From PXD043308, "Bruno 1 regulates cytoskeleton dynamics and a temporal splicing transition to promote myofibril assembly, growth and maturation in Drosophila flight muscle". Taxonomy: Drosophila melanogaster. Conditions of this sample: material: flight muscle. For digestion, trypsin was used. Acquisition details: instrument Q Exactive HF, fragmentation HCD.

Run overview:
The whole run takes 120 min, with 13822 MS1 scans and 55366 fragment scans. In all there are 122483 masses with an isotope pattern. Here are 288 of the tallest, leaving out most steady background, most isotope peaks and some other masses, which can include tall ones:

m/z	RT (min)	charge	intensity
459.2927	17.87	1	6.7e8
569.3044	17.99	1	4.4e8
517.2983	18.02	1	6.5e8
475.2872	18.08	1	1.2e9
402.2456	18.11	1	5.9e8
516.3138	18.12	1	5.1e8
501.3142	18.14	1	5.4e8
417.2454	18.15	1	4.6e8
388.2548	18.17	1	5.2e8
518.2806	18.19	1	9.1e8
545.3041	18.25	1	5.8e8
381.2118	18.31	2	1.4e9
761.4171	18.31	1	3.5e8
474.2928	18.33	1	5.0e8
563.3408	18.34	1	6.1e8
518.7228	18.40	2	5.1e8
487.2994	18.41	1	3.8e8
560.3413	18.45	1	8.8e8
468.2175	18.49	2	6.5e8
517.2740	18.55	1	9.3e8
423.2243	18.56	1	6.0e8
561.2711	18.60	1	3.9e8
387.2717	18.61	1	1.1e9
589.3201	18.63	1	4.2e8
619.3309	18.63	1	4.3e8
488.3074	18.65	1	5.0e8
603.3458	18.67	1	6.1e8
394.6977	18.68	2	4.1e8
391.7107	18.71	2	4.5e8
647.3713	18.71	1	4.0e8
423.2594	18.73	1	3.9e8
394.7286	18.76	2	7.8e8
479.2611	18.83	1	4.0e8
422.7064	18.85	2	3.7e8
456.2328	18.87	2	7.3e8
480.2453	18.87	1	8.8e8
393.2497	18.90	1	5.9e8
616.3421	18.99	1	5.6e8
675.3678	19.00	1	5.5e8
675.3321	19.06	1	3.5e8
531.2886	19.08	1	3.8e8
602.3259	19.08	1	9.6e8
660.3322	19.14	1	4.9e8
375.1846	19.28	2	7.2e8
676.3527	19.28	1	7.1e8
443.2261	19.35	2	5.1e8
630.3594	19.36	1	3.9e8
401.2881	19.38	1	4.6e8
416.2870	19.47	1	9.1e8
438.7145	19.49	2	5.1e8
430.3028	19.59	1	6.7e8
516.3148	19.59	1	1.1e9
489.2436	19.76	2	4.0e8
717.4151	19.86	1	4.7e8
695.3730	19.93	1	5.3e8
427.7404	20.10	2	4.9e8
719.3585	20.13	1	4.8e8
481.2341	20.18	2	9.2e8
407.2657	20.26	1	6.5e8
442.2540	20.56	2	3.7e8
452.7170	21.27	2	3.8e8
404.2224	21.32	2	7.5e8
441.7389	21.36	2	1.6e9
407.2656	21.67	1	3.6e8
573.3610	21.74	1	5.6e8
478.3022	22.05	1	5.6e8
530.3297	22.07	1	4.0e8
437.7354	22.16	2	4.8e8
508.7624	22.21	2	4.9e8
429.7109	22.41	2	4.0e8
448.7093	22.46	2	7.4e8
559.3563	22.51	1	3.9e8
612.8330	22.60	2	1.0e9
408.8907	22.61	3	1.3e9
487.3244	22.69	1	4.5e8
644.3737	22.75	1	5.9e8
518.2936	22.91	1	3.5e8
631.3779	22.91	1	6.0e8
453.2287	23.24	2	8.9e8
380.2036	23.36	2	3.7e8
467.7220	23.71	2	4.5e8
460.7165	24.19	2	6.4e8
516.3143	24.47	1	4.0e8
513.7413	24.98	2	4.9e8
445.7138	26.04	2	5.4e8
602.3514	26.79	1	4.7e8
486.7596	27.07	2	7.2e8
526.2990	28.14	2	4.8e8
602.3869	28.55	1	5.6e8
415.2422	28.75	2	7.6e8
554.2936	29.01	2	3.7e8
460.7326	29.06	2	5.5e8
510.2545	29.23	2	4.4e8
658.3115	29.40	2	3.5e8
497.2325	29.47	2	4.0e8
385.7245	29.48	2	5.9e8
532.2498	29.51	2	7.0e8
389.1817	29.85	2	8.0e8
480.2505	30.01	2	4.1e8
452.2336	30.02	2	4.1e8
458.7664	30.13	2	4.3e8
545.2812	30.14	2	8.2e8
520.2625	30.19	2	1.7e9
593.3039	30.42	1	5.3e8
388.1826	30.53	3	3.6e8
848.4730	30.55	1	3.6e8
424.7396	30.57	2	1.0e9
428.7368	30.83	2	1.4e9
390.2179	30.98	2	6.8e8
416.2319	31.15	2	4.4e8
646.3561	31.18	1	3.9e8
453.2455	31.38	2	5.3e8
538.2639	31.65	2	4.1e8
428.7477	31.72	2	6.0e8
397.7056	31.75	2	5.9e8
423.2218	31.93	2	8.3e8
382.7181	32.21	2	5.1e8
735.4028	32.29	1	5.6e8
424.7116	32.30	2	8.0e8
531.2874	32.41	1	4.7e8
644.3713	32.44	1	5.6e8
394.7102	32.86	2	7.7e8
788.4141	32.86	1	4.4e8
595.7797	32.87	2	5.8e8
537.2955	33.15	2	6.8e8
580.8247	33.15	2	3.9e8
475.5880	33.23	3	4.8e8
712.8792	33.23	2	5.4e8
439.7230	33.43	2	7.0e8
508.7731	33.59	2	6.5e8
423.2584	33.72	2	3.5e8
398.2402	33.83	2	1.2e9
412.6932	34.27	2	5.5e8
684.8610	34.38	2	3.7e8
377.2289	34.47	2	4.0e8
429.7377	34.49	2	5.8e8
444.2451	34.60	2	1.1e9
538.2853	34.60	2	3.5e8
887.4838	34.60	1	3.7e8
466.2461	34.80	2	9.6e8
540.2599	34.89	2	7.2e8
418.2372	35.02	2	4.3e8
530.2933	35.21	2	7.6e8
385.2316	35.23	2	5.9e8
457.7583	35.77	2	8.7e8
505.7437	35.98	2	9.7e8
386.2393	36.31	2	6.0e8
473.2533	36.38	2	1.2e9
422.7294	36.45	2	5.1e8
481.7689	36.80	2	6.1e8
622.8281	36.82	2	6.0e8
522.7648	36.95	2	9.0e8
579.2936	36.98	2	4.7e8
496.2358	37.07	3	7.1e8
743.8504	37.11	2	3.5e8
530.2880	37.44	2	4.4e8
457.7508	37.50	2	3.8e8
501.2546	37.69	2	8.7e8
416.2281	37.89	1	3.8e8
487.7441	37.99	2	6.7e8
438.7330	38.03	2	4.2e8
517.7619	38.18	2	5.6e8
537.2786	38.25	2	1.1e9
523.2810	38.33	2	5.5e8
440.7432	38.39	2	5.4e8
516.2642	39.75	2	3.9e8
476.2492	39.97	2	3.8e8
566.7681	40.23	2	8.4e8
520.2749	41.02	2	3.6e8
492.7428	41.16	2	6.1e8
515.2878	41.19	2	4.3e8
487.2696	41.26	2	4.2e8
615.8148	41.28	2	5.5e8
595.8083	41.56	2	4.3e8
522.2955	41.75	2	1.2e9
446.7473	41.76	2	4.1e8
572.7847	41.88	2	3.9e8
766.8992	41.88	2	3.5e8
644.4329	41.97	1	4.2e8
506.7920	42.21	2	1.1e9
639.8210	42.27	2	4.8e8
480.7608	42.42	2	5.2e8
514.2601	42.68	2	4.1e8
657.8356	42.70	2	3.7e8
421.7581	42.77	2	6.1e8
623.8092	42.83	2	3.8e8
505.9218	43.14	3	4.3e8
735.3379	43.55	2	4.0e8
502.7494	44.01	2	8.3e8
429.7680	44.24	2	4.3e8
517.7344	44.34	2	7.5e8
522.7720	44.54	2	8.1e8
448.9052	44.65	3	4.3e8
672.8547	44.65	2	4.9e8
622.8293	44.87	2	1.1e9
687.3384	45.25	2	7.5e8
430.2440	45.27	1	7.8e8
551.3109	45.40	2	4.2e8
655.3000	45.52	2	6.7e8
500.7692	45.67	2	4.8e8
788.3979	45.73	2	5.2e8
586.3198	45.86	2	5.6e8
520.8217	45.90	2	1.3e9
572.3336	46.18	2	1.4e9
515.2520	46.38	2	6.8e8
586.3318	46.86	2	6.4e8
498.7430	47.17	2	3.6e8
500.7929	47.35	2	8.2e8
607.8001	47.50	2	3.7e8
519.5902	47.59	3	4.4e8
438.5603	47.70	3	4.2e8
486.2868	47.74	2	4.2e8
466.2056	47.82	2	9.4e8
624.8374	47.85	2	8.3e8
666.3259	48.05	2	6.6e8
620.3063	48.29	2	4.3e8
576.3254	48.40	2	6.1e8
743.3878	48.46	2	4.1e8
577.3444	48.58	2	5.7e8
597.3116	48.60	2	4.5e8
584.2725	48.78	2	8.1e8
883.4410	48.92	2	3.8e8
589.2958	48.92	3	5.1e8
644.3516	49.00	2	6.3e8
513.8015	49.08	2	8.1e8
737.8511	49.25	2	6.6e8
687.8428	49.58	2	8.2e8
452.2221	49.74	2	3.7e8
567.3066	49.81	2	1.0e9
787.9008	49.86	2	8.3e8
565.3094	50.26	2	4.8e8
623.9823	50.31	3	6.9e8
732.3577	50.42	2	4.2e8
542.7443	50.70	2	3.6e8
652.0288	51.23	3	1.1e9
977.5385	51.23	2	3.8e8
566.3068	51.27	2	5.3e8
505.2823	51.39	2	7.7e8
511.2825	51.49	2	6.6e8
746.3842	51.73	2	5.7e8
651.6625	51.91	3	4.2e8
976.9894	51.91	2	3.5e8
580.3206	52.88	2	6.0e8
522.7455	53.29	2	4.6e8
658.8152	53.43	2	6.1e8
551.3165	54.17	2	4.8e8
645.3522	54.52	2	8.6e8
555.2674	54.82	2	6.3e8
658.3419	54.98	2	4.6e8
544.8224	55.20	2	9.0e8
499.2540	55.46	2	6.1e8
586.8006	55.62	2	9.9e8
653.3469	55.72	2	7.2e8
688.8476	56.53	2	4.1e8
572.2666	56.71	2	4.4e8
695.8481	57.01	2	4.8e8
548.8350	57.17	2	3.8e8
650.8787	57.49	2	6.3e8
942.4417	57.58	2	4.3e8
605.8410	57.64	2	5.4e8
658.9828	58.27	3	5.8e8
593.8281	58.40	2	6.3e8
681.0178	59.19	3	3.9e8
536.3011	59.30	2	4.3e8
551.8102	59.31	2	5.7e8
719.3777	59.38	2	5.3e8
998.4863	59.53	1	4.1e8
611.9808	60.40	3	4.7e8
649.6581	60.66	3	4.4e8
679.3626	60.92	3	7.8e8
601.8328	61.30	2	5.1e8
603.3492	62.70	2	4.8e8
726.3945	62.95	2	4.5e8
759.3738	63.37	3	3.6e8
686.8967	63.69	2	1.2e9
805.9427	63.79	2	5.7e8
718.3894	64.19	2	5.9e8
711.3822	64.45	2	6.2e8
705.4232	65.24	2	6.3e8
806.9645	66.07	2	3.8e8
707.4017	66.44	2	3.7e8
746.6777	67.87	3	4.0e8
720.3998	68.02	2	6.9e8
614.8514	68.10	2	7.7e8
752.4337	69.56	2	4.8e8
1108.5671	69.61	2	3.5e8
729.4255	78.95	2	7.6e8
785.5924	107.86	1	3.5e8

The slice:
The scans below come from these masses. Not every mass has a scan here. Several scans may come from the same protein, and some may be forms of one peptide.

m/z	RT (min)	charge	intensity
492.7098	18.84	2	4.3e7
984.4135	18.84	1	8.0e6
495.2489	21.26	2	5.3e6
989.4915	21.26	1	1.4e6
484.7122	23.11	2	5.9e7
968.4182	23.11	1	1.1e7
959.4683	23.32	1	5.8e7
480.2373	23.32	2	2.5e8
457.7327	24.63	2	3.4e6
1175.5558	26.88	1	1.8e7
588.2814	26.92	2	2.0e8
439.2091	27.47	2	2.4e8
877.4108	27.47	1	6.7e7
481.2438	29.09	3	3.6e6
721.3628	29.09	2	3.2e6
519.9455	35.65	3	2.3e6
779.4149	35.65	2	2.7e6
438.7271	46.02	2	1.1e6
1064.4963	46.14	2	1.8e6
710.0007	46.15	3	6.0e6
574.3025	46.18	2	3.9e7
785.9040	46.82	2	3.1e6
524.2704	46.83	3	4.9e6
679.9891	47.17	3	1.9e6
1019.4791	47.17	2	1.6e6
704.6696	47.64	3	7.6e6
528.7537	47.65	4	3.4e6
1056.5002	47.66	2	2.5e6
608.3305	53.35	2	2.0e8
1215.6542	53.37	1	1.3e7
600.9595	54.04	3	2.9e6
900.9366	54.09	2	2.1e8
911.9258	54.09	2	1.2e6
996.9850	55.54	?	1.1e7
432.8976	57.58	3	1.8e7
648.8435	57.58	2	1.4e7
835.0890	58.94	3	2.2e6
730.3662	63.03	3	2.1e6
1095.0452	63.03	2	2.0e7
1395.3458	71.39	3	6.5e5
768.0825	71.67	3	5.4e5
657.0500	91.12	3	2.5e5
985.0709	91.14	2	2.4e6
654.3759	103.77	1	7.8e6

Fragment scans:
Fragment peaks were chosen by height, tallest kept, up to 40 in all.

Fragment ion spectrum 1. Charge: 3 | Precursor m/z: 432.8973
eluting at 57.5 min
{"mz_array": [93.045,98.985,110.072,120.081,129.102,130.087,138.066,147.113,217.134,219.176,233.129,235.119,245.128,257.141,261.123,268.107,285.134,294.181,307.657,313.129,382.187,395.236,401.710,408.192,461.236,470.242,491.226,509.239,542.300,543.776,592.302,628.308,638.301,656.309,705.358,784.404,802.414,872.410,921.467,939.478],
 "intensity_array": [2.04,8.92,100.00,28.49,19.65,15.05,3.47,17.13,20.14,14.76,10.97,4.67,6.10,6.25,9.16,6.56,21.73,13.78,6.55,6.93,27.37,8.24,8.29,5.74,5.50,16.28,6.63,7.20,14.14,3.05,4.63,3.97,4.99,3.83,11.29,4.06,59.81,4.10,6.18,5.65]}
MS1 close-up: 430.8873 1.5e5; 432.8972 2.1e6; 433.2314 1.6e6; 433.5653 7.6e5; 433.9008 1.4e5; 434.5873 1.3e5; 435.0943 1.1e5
Marked peaks: 147.11 (y1), 294.18 (y2), 395.24 (y3), 542.30 (y4), 705.36 (y5), 802.41 (y6), 401.71 (y6++), 939.48 (y7), 470.24 (y7++), 543.78 (y8++), 592.30 (y9++), 129.10 (y1-H2O), 130.09 (y1-NH3), 784.40 (y6-H2O), 921.47 (y7-H2O), 461.24 (y7-H2O++), 217.13 (int PF-CO), 233.13 (int PY-CO), 235.12 (int HP), 245.13 (int PF), 257.14 (int FH-CO), 261.12 (int PY), 285.13 (int FH), 382.19 (int PFH), 408.19 (int PYF), 509.24 (int PYFT), 656.31 (int PYFTF), 110.07 (immonium H), 120.08 (immonium F)
What it could be:
  IPFHPYFTFK | secure

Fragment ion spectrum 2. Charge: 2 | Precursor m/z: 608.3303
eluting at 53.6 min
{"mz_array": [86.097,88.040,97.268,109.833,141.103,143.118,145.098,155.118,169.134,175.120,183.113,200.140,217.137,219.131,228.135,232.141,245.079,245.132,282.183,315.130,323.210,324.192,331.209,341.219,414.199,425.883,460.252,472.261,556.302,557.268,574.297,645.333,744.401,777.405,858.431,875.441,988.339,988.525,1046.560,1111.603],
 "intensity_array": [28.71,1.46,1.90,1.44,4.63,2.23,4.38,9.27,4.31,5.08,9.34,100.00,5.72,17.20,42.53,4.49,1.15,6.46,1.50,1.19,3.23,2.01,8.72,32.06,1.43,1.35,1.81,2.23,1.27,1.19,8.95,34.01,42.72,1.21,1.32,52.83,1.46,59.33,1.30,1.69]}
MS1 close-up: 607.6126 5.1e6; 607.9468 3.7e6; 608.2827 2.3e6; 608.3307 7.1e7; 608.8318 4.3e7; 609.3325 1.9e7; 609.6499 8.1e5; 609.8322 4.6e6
Marked peaks: 175.12 (y1), 232.14 (y2), 331.21 (y3), 460.25 (y4), 574.30 (y5), 645.33 (y6), 744.40 (y7), 875.44 (y8), 988.53 (y9), 228.14 (b2), 341.22 (b3), 472.26 (b4), 557.27 (y5-NH3), 323.21 (b3-H2O), 324.19 (b3-NH3), 200.14 (a2), 217.14 (int LM-CO), 245.13 (int LM), 315.13 (int ANE), 414.20 (int VANE), 86.10 (immonium L/I)
What it could be:
  NILMVANEVGR | secure

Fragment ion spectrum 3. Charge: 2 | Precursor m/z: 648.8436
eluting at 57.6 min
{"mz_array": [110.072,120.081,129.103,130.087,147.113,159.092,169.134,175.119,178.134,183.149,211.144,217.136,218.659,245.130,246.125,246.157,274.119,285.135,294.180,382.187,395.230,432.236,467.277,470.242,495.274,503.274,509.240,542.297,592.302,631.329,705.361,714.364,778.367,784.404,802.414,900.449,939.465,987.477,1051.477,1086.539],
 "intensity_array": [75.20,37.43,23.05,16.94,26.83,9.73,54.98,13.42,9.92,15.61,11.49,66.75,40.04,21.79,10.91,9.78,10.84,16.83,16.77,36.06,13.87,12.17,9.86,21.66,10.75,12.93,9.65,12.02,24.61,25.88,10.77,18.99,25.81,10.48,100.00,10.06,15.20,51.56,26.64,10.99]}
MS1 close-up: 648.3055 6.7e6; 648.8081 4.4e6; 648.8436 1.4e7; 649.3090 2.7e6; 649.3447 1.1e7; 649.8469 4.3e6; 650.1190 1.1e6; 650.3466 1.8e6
Same neutral mass as scan 1, at another charge and at about the same time. The peaks in common include that scan's y2, y3, y4, y5, y6, y7, y7++ and y9++.
Marked peaks: 147.11 (y1), 294.18 (y2), 395.23 (y3), 542.30 (y4), 705.36 (y5), 802.41 (y6), 939.47 (y7), 470.24 (y7++), 1086.54 (y8), 592.30 (y9++), 211.14 (b2), 495.27 (b4), 129.10 (y1-H2O), 130.09 (y1-NH3), 784.40 (y6-H2O), 183.15 (a2), 467.28 (a4), 285.14 (int FH), 382.19 (int PFH), 509.24 (int PYFT), 110.07 (immonium H), 120.08 (immonium F)
What it could be:
  IPFHPYFTFK | secure
Probably co-isolated: IMSWM[+15.9949]QAWAR (2+), giving 175.12 (y1), 245.13 (b2), 246.16 (y2), 432.24 (y3), 503.27 (y4), 631.33 (y5), 778.37 (y6), 1051.48 (y8)

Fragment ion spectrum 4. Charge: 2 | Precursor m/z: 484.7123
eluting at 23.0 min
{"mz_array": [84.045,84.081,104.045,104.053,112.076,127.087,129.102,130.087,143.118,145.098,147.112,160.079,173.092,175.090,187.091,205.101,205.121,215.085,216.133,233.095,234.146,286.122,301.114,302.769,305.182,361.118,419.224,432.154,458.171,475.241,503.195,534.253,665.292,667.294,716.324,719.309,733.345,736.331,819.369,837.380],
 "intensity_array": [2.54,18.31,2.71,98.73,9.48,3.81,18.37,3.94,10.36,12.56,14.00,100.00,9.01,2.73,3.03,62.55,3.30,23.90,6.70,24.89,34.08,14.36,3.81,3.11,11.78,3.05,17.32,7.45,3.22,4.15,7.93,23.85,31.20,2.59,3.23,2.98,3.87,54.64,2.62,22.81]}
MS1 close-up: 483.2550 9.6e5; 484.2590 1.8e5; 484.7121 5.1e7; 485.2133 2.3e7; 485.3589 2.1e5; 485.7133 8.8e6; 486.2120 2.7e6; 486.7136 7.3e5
Marked peaks: 147.11 (y1), 234.15 (y2), 305.18 (y3), 419.22 (y4), 534.25 (y5), 665.29 (y6), 736.33 (y7), 837.38 (y8), 233.10 (b2), 129.10 (y1-H2O), 130.09 (y1-NH3), 216.13 (y2-H2O), 719.31 (y7-NH3), 819.37 (y8-H2O), 215.09 (b2-H2O), 286.12 (b3-H2O), 205.10 (a2), 145.10 (int TA-CO), 173.09 (int TA), 301.11 (int DNA), 361.12 (int MDN), 432.15 (int AMDN), 84.08 (immonium K-NH3), 104.05 (immonium M)
What it could be:
  MTAMDNASK | secure

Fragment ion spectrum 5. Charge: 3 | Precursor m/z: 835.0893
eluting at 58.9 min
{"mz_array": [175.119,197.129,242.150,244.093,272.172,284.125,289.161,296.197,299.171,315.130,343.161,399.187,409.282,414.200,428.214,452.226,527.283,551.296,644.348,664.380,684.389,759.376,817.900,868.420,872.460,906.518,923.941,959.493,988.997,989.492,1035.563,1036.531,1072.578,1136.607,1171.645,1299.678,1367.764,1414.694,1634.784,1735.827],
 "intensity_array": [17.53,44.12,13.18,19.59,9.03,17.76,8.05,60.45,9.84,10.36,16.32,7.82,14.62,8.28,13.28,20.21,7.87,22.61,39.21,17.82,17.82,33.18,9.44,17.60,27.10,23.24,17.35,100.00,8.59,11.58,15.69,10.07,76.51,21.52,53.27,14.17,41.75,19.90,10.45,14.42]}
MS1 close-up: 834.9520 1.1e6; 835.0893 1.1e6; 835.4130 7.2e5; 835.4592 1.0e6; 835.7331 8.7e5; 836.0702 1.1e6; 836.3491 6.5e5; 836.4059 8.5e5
Marked peaks: 175.12 (y1), 289.16 (y2), 452.23 (y3), 551.30 (y4), 664.38 (y5), 906.52 (y7), 1035.56 (y8), 1136.61 (y9), 1299.68 (y10), 1414.69 (y11), 1634.78 (y13), 817.90 (y13++), 1735.83 (y14), 868.42 (y14++), 989.00 (y16++), 299.17 (b3), 428.21 (b4), 527.28 (b5), 923.94 (y15-NH3++), 315.13 (int ANE), 343.16 (int NEV), 414.20 (int ANEV), 989.49 (y16++ isotope)
What it could be:
  IANEVLQTGYDYTEGK[+57.0215]IVYNR | favoured

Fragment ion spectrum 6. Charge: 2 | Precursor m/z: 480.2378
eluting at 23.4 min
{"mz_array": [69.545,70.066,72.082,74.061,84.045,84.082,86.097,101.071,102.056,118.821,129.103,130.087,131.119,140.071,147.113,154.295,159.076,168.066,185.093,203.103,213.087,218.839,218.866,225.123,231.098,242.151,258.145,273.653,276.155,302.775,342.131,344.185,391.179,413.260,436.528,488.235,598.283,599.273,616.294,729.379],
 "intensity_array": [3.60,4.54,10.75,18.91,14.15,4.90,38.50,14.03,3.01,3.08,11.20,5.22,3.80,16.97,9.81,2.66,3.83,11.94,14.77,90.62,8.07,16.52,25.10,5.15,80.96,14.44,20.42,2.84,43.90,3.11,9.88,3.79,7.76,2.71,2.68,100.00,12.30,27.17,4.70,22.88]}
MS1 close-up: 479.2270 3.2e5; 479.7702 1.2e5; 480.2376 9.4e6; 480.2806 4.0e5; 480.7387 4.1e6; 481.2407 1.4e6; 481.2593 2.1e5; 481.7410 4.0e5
Marked peaks: 147.11 (y1), 276.16 (y2), 391.18 (y3), 488.24 (y4), 616.29 (y5), 729.38 (y6), 231.10 (b2), 344.19 (b3), 129.10 (y1-H2O), 130.09 (y1-NH3), 258.15 (y2-H2O), 598.28 (y5-H2O), 599.27 (y5-NH3), 213.09 (b2-H2O), 74.06 (a1), 203.10 (a2), 242.15 (int IQ), 342.13 (int PDE), 70.07 (immonium P), 84.05 (immonium E-H2O), 84.08 (immonium K-NH3), 86.10 (immonium L/I), 101.07 (immonium Q), 102.06 (immonium E)
What it could be:
  TEIQPDEK | secure

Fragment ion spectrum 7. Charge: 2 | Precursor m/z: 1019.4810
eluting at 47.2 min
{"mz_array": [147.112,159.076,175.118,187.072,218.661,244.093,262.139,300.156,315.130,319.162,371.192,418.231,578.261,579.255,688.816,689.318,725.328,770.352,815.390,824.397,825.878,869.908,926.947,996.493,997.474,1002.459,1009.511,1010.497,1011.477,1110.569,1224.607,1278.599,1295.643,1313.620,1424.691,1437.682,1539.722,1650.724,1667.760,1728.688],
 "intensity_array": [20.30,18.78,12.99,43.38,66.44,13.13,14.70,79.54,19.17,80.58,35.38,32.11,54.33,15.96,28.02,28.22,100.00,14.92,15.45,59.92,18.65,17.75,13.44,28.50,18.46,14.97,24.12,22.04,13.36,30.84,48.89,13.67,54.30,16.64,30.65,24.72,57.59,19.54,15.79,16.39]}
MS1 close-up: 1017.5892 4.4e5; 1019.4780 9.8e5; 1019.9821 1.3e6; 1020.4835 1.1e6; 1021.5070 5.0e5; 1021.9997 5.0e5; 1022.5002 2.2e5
Marked peaks: 147.11 (y1), 262.14 (y2), 319.16 (y3), 418.23 (y4), 578.26 (y5), 725.33 (y6), 824.40 (y7), 1009.51 (y8), 1110.57 (y9), 1224.61 (y10), 1295.64 (y11), 1424.69 (y12), 1539.72 (y13), 770.35 (y13++), 1667.76 (y14), 869.91 (y15++), 187.07 (b2), 300.16 (b3), 371.19 (b4), 1313.62 (b12), 825.88 (y14-NH3++), 159.08 (a2), 244.09 (int QD), 315.13 (int AQD)
What it could be:
  GELAQDEANTK[+57.0215]VFC[+57.0215]VGDK | probable

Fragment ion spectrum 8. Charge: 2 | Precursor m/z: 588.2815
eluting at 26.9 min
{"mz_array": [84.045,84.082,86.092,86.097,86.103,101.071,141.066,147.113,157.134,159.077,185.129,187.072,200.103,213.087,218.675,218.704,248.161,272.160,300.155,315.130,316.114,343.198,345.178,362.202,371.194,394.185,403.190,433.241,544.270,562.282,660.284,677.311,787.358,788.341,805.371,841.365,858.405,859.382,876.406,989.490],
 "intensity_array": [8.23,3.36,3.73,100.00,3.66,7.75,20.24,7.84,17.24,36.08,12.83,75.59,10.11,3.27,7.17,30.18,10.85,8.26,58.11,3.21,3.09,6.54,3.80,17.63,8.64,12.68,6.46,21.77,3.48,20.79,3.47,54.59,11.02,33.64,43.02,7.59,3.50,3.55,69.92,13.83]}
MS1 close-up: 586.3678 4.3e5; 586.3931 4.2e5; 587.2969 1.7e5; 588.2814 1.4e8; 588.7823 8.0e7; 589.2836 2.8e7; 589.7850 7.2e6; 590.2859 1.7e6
Relative to scan 7, the neutral mass is about 862.40 Da lighter. The peaks in common include that scan's b2, b3, b4 and y1. Shifted by that mass: scan 7's y10 to 362.20 (y3 here), y11 to 433.24 (y4 here), y12 to 562.28 (y5 here), y13 to 677.31 (y6 here), y14 to 805.37 (y7 here).
Marked peaks: 147.11 (y1), 248.16 (y2), 362.20 (y3), 433.24 (y4), 562.28 (y5), 677.31 (y6), 805.37 (y7), 403.19 (y7++), 876.41 (y8), 989.49 (y9), 187.07 (b2), 300.16 (b3), 371.19 (b4), 345.18 (y3-NH3), 544.27 (y5-H2O), 660.28 (y6-NH3), 787.36 (y7-H2O), 788.34 (y7-NH3), 394.19 (y7-H2O++), 859.38 (y8-NH3), 159.08 (a2), 272.16 (a3), 343.20 (a4), 157.13 (int LA-CO), 185.13 (int LA), 200.10 (int AQ), 315.13 (int AQD), 316.11 (int DEA), 84.05 (immonium E-H2O), 84.08 (immonium K-NH3), 86.10 (immonium L/I), 101.07 (immonium Q)
What it could be:
  GELAQDEANTK | secure

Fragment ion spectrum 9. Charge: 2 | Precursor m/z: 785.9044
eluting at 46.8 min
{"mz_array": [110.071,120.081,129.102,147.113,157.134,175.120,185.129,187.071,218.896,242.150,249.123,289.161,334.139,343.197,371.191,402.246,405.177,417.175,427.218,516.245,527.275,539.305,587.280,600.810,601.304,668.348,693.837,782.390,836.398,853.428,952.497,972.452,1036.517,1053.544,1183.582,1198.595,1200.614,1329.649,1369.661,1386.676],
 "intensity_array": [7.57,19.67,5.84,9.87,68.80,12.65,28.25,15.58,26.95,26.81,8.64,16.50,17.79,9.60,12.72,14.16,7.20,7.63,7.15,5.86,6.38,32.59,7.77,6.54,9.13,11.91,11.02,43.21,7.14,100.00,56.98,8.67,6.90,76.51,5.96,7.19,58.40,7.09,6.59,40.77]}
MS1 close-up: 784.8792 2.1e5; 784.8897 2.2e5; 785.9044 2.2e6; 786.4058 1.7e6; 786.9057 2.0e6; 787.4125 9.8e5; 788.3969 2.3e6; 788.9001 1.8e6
Marked peaks: 175.12 (y1), 289.16 (y2), 402.25 (y3), 539.31 (y4), 668.35 (y5), 782.39 (y6), 853.43 (y7), 427.22 (y7++), 952.50 (y8), 1053.54 (y9), 527.28 (y9++), 1200.61 (y10), 600.81 (y10++), 1329.65 (y11), 1386.68 (y12), 693.84 (y12++), 185.13 (b2), 242.15 (b3), 371.19 (b4), 836.40 (y7-NH3), 1036.52 (y9-NH3), 1183.58 (y10-NH3), 1369.66 (y12-NH3), 601.30 (b6-H2O), 157.13 (a2), 343.20 (a4), 187.07 (int GE), 249.12 (int FT), 334.14 (int GEF), 110.07 (immonium H), 120.08 (immonium F)
What it could be:
  AIGEFTVANEHLNR | secure

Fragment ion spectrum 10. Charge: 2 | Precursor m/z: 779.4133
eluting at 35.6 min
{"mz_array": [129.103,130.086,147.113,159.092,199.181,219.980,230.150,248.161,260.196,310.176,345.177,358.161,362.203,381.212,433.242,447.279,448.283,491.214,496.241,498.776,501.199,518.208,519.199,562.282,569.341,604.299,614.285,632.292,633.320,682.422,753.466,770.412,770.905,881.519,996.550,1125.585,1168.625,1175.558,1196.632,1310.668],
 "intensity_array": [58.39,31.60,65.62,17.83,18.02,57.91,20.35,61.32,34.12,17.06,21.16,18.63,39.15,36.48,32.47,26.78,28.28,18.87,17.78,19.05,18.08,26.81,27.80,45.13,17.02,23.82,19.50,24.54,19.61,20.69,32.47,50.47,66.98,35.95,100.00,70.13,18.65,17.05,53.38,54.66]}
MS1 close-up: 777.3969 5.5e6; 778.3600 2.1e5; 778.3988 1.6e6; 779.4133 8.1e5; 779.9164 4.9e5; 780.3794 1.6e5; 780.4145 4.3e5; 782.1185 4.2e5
Relative to scan 8, the neutral mass is about 382.26 Da heavier. Shared peaks include that scan's y1, y2, y3, y4 and y5. Shifted by that mass: that scan's b2 to 569.34 (b5 here), b3 to 682.42 (b6 here), b4 to 753.47 (b7 here).
Marked peaks: 147.11 (y1), 248.16 (y2), 362.20 (y3), 433.24 (y4), 562.28 (y5), 1175.56 (y11), 569.34 (b5), 682.42 (b6), 753.47 (b7), 881.52 (b8), 996.55 (b9), 498.78 (b9++), 1125.59 (b10), 1196.63 (b11), 1310.67 (b12), 129.10 (y1-H2O), 130.09 (y1-NH3), 230.15 (y2-H2O), 345.18 (y3-NH3), 199.18 (a2), 1168.63 (a11), 770.41 (p-H2O++), 770.91 (p-NH3++)
What it could be:
  LIRGELAQDEANTK | secure

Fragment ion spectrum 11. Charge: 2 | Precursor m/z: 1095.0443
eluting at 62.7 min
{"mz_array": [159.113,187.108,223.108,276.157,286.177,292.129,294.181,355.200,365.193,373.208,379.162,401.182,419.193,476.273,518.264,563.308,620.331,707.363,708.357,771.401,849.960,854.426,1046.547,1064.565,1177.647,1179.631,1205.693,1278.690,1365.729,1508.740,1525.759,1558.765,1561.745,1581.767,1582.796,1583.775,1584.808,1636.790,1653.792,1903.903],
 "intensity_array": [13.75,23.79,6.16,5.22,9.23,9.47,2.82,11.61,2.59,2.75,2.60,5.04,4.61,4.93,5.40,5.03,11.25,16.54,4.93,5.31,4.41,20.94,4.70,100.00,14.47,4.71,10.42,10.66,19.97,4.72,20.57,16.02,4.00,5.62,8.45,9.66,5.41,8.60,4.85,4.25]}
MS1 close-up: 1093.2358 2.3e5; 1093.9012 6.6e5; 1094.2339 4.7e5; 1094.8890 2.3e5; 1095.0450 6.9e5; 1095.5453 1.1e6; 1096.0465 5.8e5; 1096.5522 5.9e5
Marked peaks: 276.16 (y2), 476.27 (y4), 563.31 (y5), 620.33 (y6), 707.36 (y7), 854.43 (y8), 1064.57 (y10), 1177.65 (y11), 1278.69 (y12), 1365.73 (y13), 1525.76 (y14), 1903.90 (y17), 187.11 (b2), 286.18 (b3), 373.21 (b4), 1046.55 (y10-H2O), 1508.74 (y14-NH3), 1636.79 (y15-NH3), 355.20 (b4-H2O), 518.26 (b5-H2O), 159.11 (a2), 292.13 (int YQ), 379.16 (int SYQ)
What it could be:
  SVVSYQC[+57.0215]STLPIFSGSTVEK | secure

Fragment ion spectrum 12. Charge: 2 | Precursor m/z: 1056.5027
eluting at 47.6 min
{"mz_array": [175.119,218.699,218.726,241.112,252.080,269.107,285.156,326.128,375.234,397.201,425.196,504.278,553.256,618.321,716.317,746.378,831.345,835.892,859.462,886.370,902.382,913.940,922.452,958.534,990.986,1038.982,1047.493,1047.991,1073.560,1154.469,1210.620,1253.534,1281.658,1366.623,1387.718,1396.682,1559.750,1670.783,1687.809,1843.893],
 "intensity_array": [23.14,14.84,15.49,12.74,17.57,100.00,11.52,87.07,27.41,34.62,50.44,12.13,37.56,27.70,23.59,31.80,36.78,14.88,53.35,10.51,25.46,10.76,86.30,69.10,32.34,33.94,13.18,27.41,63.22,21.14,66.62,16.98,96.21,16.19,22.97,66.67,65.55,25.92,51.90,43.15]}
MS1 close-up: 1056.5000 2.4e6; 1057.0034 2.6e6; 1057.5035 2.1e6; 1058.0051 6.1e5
Marked peaks: 175.12 (y1), 375.23 (y3), 504.28 (y4), 618.32 (y5), 746.38 (y6), 859.46 (y7), 958.53 (y8), 1073.56 (y9), 1210.62 (y10), 1281.66 (y11), 1396.68 (y12), 1559.75 (y13), 1687.81 (y14), 1843.89 (y16), 922.45 (y16++), 990.99 (y17++), 269.11 (b2), 326.13 (b3), 425.20 (b4), 553.26 (b5), 716.32 (b6), 831.35 (b7), 902.38 (b8), 1154.47 (b10), 1253.53 (b11), 1366.62 (b12), 1670.78 (y14-NH3), 835.89 (y14-NH3++), 913.94 (y16-NH3++), 241.11 (a2), 397.20 (a4), 1047.49 (p-H2O++), 1047.99 (p-NH3++), 285.16 (int GVQ)
What it could be:
  MHGVQYDAHDVLQNESLR | secure

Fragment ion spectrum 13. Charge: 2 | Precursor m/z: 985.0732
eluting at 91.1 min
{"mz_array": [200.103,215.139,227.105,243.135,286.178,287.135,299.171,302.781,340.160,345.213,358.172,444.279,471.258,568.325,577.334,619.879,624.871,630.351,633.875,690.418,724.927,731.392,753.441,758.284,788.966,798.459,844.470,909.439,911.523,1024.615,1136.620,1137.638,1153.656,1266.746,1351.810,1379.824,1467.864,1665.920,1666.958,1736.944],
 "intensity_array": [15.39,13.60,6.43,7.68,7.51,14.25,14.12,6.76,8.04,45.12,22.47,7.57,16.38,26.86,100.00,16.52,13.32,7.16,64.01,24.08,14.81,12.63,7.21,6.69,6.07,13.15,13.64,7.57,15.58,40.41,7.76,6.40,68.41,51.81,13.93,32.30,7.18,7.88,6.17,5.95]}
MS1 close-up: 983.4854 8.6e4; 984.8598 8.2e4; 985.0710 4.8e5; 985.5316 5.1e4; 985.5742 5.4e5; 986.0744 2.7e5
Marked peaks: 200.10 (b2), 299.17 (b3), 911.52 (b8), 1024.62 (b9), 1153.66 (b10), 577.33 (b10++), 1266.75 (b11), 633.88 (b11++), 1379.82 (b12), 690.42 (b12++), 215.14 (y2-H2O), 286.18 (y3-H2O), 1136.62 (b10-NH3), 568.33 (b10-H2O++), 624.87 (b11-H2O++), 724.93 (b13-H2O++), 753.44 (b14-H2O++), 788.97 (b15-H2O++), 243.14 (int EL), 287.14 (int SGAA)
What it could be:
  QAVITRELIEIISGAAALT | probable

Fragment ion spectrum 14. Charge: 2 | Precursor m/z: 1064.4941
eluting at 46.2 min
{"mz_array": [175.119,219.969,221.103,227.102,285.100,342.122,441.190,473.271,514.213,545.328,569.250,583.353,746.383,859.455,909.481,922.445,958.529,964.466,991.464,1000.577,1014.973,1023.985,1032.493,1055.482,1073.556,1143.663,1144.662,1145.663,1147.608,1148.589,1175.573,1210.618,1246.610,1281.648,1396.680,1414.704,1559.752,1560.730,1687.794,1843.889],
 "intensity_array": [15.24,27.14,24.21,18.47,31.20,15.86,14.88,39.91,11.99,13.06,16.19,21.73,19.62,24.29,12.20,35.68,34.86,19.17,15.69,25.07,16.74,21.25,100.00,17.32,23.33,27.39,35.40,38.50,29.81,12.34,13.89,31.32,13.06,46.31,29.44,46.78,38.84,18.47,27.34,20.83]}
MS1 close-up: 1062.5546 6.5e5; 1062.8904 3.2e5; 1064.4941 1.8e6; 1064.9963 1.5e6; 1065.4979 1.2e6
Against scan 12, the neutral mass is about 15.98 Da heavier. Recurring here: scan 12's y9, y10, y11, y12, y13, y14, y16 and y16++. Moved by the same mass: that scan's b4 to 441.19, b5 to 569.25.
Marked peaks: 175.12 (y1), 746.38 (y6), 859.46 (y7), 958.53 (y8), 1073.56 (y9), 1210.62 (y10), 1281.65 (y11), 1396.68 (y12), 1559.75 (y13), 1687.79 (y14), 1843.89 (y16), 922.45 (y16++), 285.10 (b2), 342.12 (b3), 441.19 (b4), 569.25 (b5), 221.10 (b2-CH4SO), 1032.49 (p-CH4SO++), 1055.48 (p-H2O++)
What it could be:
  M[+15.9949]HGVQYDAHDVLQNESLR | secure

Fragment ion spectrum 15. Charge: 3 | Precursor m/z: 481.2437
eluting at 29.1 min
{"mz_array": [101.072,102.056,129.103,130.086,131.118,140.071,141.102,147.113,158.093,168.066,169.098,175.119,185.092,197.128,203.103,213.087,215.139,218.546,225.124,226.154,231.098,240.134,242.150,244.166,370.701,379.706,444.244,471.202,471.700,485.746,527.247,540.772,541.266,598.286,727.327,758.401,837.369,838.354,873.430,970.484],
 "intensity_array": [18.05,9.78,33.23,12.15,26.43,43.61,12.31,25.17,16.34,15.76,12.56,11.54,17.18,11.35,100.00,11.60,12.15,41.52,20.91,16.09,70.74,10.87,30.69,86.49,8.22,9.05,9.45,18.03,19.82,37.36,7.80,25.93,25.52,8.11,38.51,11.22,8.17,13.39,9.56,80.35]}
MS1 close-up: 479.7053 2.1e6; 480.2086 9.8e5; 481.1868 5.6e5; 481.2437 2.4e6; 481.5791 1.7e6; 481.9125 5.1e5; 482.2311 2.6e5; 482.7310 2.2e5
Relative to scan 6, the neutral mass is about 482.25 Da heavier. Recurring here: scan 6's b2 and y1. Shifted by that mass: that scan's y2 to 758.40 (y6 here), y3 to 873.43 (y7 here), y4 to 970.48 (y8 here).
Marked peaks: 147.11 (y1), 244.17 (y2), 444.24 (y4), 758.40 (y6), 379.71 (y6++), 873.43 (y7), 970.48 (y8), 485.75 (y8++), 231.10 (b2), 129.10 (y1-H2O), 130.09 (y1-NH3), 226.15 (y2-H2O), 370.70 (y6-H2O++), 540.77 (y9-H2O++), 541.27 (y9-NH3++), 213.09 (b2-H2O), 203.10 (a2), 242.15 (int IQ), 527.25 (int PDEK[+57.0215]), 598.29 (int PDEK[+57.0215]A), 727.33 (int PDEK[+57.0215]AE), 101.07 (immonium Q), 102.06 (immonium E)
What it could be:
  TEIQPDEK[+57.0215]AEPK | favoured
  TEIQPDE[+57.0215]KAEPK | outside chance
Too few site-determining ions to place the modification firmly.

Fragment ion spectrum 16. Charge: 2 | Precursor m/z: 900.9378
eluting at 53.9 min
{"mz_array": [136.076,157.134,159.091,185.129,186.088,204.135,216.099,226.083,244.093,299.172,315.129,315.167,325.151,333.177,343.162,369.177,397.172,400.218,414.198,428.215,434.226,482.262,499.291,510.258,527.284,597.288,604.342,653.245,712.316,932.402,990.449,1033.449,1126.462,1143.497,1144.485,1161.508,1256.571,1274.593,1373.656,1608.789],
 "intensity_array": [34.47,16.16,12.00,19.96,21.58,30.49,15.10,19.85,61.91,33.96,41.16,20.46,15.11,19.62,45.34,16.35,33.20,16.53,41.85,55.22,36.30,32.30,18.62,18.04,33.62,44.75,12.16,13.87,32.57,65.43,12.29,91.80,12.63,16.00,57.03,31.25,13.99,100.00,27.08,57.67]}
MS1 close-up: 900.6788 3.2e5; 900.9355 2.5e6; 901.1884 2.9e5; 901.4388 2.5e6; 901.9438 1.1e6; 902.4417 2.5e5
Marked peaks: 204.14 (y2), 333.18 (y3), 434.23 (y4), 597.29 (y5), 712.32 (y6), 932.40 (y8), 1033.45 (y9), 1161.51 (y10), 1274.59 (y11), 1373.66 (y12), 185.13 (b2), 299.17 (b3), 428.22 (b4), 527.28 (b5), 315.17 (y3-H2O), 1143.50 (y10-H2O), 1144.49 (y10-NH3), 1256.57 (y11-H2O), 510.26 (b5-NH3), 157.13 (a2), 400.22 (a4), 499.29 (a5), 186.09 (int AN), 216.10 (int NE-CO), 226.08 (int NE-H2O), 244.09 (int NE), 315.13 (int ANE), 325.15 (int NEV-H2O), 343.16 (int NEV), 414.20 (int ANEV), 136.08 (immonium Y)
What it could be:
  IANEVLQTGYDYTEGK | secure

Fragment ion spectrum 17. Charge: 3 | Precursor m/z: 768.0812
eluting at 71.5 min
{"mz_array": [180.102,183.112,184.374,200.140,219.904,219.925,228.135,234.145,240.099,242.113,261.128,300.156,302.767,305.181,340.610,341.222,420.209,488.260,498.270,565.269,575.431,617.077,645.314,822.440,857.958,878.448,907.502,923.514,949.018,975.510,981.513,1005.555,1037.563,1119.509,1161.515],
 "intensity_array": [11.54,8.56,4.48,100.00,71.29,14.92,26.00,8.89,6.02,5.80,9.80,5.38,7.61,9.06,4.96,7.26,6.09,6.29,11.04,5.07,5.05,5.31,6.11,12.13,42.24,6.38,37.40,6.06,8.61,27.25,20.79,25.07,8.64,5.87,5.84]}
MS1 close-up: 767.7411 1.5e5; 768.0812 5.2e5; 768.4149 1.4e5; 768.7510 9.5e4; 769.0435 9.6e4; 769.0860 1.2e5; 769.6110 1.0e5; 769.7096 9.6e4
Marked peaks: 234.15 (y2), 305.18 (y3), 420.21 (y4), 878.45 (y8), 975.51 (y9), 822.44 (y15++), 857.96 (y16++), 907.50 (y17++), 1037.56 (y19++), 228.14 (b2), 341.22 (b3), 488.26 (b4), 1005.56 (y19-CH4SO++), 200.14 (a2), 261.13 (int LM[+15.9949]), 300.16 (int LDA)
What it could be:
  NILM[+15.9949]VANEVGRLPPTFLDASK at M+1 | secure

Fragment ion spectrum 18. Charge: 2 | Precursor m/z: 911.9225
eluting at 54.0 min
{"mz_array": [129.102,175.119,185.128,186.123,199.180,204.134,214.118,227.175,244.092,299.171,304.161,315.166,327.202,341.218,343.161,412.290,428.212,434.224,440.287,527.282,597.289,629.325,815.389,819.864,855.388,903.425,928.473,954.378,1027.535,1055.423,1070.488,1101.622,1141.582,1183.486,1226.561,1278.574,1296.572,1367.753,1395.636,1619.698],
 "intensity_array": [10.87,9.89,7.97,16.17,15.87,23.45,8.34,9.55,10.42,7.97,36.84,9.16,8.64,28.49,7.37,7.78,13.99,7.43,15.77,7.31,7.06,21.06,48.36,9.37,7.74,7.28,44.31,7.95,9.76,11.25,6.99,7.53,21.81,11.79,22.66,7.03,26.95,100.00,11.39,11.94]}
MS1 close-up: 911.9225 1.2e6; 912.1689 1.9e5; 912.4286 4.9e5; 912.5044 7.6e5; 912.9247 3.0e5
Against scan 16, this peptide measures about 21.97 Da heavier. The peaks in common include that scan's b2, b3, b4, b5, y2, y4 and y5. Shifted by that mass: scan 16's y8 to 954.38, y9 to 1055.42, y10 to 1183.49, y11 to 1296.57, y12 to 1395.64.
Marked peaks: 204.13 (y2), 434.22 (y4), 597.29 (y5), 954.38 (y8), 1055.42 (y9), 1183.49 (y10), 1296.57 (y11), 1395.64 (y12), 819.86 (y14++), 855.39 (y15++), 185.13 (b2), 299.17 (b3), 428.21 (b4), 527.28 (b5), 1226.56 (b11), 1619.70 (b14), 129.10 (y1-H2O), 186.12 (y2-H2O), 315.17 (y3-H2O), 1278.57 (y11-H2O), 341.22 (int VLQ), 343.16 (int NEV)
What it could be:
  IANEVLQTGYDYTEGK with a sodium ion in place of a proton (+21.982 Da) (unlocalised) | probable

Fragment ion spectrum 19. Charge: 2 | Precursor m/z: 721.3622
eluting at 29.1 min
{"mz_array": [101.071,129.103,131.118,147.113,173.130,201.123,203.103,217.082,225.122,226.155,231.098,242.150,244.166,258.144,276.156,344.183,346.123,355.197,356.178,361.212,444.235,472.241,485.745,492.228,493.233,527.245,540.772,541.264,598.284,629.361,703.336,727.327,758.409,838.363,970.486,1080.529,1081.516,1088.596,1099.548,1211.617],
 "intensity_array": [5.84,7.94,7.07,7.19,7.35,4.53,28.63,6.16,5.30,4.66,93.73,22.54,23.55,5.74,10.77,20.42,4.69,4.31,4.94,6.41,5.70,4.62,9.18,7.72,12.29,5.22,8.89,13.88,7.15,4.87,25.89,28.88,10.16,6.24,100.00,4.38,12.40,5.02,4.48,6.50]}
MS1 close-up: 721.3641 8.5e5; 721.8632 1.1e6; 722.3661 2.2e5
Compared with scan 6, the neutral mass is about 482.25 Da heavier. Shared peaks include scan 6's b2, b3 and y1. Moved by the same mass: scan 6's y2 to 758.41 (y6 here), y4 to 970.49 (y8 here), y6 to 1211.62 (y10 here).
Marked peaks: 147.11 (y1), 244.17 (y2), 629.36 (y5), 758.41 (y6), 970.49 (y8), 485.75 (y8++), 1211.62 (y10), 231.10 (b2), 344.18 (b3), 472.24 (b4), 129.10 (y1-H2O), 226.16 (y2-H2O), 355.20 (y3-H2O), 356.18 (y3-NH3), 1080.53 (y9-H2O), 1081.52 (y9-NH3), 540.77 (y9-H2O++), 541.26 (y9-NH3++), 203.10 (a2), 242.15 (int IQ), 527.25 (int PDEK[+57.0215]), 598.28 (int PDEK[+57.0215]A), 727.33 (int PDEK[+57.0215]AE), 101.07 (immonium Q)
What it could be:
  TEIQPDEK[+57.0215]AEPK | favoured

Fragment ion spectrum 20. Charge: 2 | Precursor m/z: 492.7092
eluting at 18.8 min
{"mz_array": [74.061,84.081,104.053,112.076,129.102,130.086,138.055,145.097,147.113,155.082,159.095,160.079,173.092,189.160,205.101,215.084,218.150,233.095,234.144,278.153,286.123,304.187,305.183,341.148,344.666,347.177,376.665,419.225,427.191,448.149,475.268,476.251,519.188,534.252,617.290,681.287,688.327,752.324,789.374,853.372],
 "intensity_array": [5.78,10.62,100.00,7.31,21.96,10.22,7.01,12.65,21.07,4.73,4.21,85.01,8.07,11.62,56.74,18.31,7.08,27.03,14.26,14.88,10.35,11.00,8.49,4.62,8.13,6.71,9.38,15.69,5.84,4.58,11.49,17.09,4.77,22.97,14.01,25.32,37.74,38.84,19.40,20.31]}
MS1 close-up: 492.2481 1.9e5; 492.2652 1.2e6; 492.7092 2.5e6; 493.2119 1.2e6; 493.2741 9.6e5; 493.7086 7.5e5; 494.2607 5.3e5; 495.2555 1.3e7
Against scan 4, this peptide measures about 15.99 Da heavier. The peaks in common include that scan's b2, y1, y2, y3, y4 and y5. Shifted by that mass: that scan's y6 to 681.29, y7 to 752.32, y8 to 853.37.
Marked peaks: 147.11 (y1), 234.14 (y2), 305.18 (y3), 419.23 (y4), 534.25 (y5), 681.29 (y6), 341.15 (y6++), 752.32 (y7), 376.67 (y7++), 853.37 (y8), 427.19 (y8++), 233.10 (b2), 129.10 (y1-H2O), 130.09 (y1-NH3), 617.29 (y6-CH4SO), 688.33 (y7-CH4SO), 344.67 (y7-CH4SO++), 789.37 (y8-CH4SO), 215.08 (b2-H2O), 286.12 (b3-H2O), 205.10 (a2), 145.10 (int TA-CO), 155.08 (int TA-H2O), 173.09 (int TA), 448.15 (int AM[+15.9949]DN), 74.06 (immonium T), 84.08 (immonium K-NH3), 104.05 (immonium M)
What it could be:
  MTAM[+15.9949]DNASK | secure

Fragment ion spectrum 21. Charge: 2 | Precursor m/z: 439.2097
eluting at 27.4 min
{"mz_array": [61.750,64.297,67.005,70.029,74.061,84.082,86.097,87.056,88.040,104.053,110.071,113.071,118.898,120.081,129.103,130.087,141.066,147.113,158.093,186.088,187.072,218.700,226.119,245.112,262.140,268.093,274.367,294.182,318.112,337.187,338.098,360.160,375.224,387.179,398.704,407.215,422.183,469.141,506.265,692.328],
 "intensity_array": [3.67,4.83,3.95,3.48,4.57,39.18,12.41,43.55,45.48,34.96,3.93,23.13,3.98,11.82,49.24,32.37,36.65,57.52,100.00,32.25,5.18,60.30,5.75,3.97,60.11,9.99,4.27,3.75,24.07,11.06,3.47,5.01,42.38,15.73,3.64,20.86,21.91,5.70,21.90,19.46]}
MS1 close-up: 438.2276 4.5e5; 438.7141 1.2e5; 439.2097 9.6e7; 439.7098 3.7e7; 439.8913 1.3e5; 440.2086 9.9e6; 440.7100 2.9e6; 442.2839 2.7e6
Marked peaks: 147.11 (y1), 262.14 (y2), 375.22 (y3), 506.27 (y4), 692.33 (y6), 186.09 (b2), 129.10 (y1-H2O), 130.09 (y1-NH3), 245.11 (y2-NH3), 87.06 (a1), 158.09 (a2), 187.07 (int GE), 318.11 (int GEM), 360.16 (int MID), 84.08 (immonium K-NH3), 86.10 (immonium L/I), 88.04 (immonium D), 104.05 (immonium M)
What it could be:
  NAGEMIDK | secure

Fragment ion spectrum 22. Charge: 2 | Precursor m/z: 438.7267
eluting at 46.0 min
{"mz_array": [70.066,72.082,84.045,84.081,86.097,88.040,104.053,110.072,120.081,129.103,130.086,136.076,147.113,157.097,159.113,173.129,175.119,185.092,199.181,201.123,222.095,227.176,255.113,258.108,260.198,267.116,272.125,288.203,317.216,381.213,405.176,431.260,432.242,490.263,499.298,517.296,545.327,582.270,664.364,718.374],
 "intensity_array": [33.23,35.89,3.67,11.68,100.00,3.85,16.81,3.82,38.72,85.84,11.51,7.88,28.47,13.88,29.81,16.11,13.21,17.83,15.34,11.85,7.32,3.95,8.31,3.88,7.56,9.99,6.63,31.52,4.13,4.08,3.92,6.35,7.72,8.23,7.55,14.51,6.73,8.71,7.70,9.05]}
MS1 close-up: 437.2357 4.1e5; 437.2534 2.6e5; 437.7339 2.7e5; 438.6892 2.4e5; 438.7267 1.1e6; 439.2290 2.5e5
Marked peaks: 147.11 (y1), 260.20 (y2), 517.30 (y5), 664.36 (y6), 381.21 (y7++), 129.10 (y1-H2O), 130.09 (y1-NH3), 88.04 (a1), 185.09 (a2), 258.11 (int ADA), 405.18 (int FADA), 70.07 (immonium P), 84.08 (immonium K-NH3), 86.10 (immonium L/I), 120.08 (immonium F)
What it could be:
  DPFADAIK | secure

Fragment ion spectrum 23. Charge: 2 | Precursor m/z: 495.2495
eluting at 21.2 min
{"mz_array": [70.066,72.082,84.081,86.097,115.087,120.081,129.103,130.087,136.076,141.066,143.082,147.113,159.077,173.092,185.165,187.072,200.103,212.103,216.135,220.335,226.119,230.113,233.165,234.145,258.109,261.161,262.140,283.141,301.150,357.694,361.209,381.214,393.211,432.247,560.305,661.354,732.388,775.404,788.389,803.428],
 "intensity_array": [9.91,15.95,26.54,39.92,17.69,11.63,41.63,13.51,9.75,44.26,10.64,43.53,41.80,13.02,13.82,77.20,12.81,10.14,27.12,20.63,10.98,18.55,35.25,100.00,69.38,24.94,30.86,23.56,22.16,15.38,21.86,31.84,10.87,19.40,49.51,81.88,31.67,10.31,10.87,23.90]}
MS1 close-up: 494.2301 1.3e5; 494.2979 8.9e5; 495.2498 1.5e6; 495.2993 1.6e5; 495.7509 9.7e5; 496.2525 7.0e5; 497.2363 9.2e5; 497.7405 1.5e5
Marked peaks: 147.11 (y1), 262.14 (y2), 361.21 (y3), 432.25 (y4), 560.31 (y6), 661.35 (y7), 732.39 (y8), 803.43 (y9), 187.07 (b2), 258.11 (b3), 129.10 (y1-H2O), 130.09 (y1-NH3), 357.69 (y8-H2O++), 393.21 (y9-H2O++), 159.08 (a2), 230.11 (a3), 115.09 (int AA-CO), 143.08 (int AA), 173.09 (int AT), 200.10 (int GAA), 301.15 (int AATG), 72.08 (immonium V), 84.08 (immonium K-NH3)
What it could be:
  ADAATGAAVDK | secure

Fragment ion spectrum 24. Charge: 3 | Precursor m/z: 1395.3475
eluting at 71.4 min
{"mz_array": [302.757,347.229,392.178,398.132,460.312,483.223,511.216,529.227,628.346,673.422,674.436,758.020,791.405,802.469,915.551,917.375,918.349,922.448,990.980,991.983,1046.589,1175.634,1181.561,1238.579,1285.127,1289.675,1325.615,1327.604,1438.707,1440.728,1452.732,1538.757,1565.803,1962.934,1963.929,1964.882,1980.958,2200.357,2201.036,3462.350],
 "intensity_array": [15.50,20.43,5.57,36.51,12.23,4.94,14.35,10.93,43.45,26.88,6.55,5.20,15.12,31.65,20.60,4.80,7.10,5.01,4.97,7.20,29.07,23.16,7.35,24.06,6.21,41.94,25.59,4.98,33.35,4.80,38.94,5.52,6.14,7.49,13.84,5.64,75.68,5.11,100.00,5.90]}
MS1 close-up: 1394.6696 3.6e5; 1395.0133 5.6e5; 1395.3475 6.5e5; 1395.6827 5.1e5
Marked peaks: nothing assigned
What it could be: not identified

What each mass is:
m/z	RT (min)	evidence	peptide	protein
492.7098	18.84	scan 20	MTAM[+15.9949]DNASK	ATPsyngamma
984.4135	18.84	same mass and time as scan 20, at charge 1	MTAM[+15.9949]DNASK	ATPsyngamma
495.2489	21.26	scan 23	ADAATGAAVDK	Grx5
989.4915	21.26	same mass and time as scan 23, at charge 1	ADAATGAAVDK	Grx5
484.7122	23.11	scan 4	MTAMDNASK	ATPsyngamma
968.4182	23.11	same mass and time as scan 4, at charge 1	MTAMDNASK	ATPsyngamma
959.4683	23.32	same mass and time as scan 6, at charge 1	TEIQPDEK	ATPsyngamma
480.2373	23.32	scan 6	TEIQPDEK	ATPsyngamma
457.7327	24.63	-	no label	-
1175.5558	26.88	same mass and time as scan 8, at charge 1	GELAQDEANTK	ATPsyngamma
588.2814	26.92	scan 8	GELAQDEANTK	ATPsyngamma
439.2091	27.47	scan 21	NAGEMIDK	ATPsyngamma
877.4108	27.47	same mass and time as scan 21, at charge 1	NAGEMIDK	ATPsyngamma
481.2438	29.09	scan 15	TEIQPDEK[+57.0215]AEPK (uncertain)	ATPsyngamma, if the peptide is right
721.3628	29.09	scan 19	TEIQPDEK[+57.0215]AEPK (uncertain)	ATPsyngamma, if the peptide is right
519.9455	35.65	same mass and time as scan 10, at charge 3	LIRGELAQDEANTK	ATPsyngamma
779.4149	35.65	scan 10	LIRGELAQDEANTK	ATPsyngamma
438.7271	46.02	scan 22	DPFADAIK	eIF1
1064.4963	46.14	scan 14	M[+15.9949]HGVQYDAHDVLQNESLR	Grx5
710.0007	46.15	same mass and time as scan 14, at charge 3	M[+15.9949]HGVQYDAHDVLQNESLR	Grx5
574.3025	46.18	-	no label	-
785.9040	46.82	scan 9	AIGEFTVANEHLNR	CG16985 protein (Q9VZZ6)
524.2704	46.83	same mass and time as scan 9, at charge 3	AIGEFTVANEHLNR	CG16985 protein (Q9VZZ6)
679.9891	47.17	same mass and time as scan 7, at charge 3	GELAQDEANTK[+57.0215]VFC[+57.0215]VGDK	ATPsyngamma
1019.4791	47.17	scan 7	GELAQDEANTK[+57.0215]VFC[+57.0215]VGDK	ATPsyngamma
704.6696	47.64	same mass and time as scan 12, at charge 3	MHGVQYDAHDVLQNESLR	Grx5
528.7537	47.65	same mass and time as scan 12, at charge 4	MHGVQYDAHDVLQNESLR	Grx5
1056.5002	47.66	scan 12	MHGVQYDAHDVLQNESLR	Grx5
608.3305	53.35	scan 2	NILMVANEVGR	ATPsyngamma
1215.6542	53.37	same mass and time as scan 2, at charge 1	NILMVANEVGR	ATPsyngamma
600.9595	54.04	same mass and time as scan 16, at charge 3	IANEVLQTGYDYTEGK	ATPsyngamma
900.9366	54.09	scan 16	IANEVLQTGYDYTEGK	ATPsyngamma
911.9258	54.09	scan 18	IANEVLQTGYDYTEGK with a sodium ion in place of a proton (+21.982 Da) (unlocalised)	ATPsyngamma
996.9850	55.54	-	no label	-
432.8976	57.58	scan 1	IPFHPYFTFK	mt:Cyt-b
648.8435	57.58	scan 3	IPFHPYFTFK	mt:Cyt-b
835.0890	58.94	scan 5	IANEVLQTGYDYTEGK[+57.0215]IVYNR (uncertain)	ATPsyngamma, if the peptide is right
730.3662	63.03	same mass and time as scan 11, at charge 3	SVVSYQC[+57.0215]STLPIFSGSTVEK	ATPsyngamma
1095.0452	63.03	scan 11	SVVSYQC[+57.0215]STLPIFSGSTVEK	ATPsyngamma
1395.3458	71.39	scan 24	no label	-
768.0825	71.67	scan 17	NILM[+15.9949]VANEVGRLPPTFLDASK at M+1	ATPsyngamma
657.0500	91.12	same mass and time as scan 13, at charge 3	QAVITRELIEIISGAAALT	ATPsyngamma
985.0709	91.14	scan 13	QAVITRELIEIISGAAALT	ATPsyngamma
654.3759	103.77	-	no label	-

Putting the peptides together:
- Scans 2, 4, 6, 7, 8, 10, 11, 13, 16, 17, 18, 20 and 21: 11 peptides of ATP synthase subunit gamma, mitochondrial (ATPsyngamma, O01666). These scans cover residues 81-88, 115-135, 147-183, 191-210, 253-269 and 279-297 of its 297 residues. Scans 5, 15 and 19 may belong here too.
- Scans 12, 14 and 23: 2 peptides of Glutaredoxin-related protein 5, mitochondrial (Grx5, Q8SXQ5). These scans cover residues 31-41 and 78-95 of its 159 residues.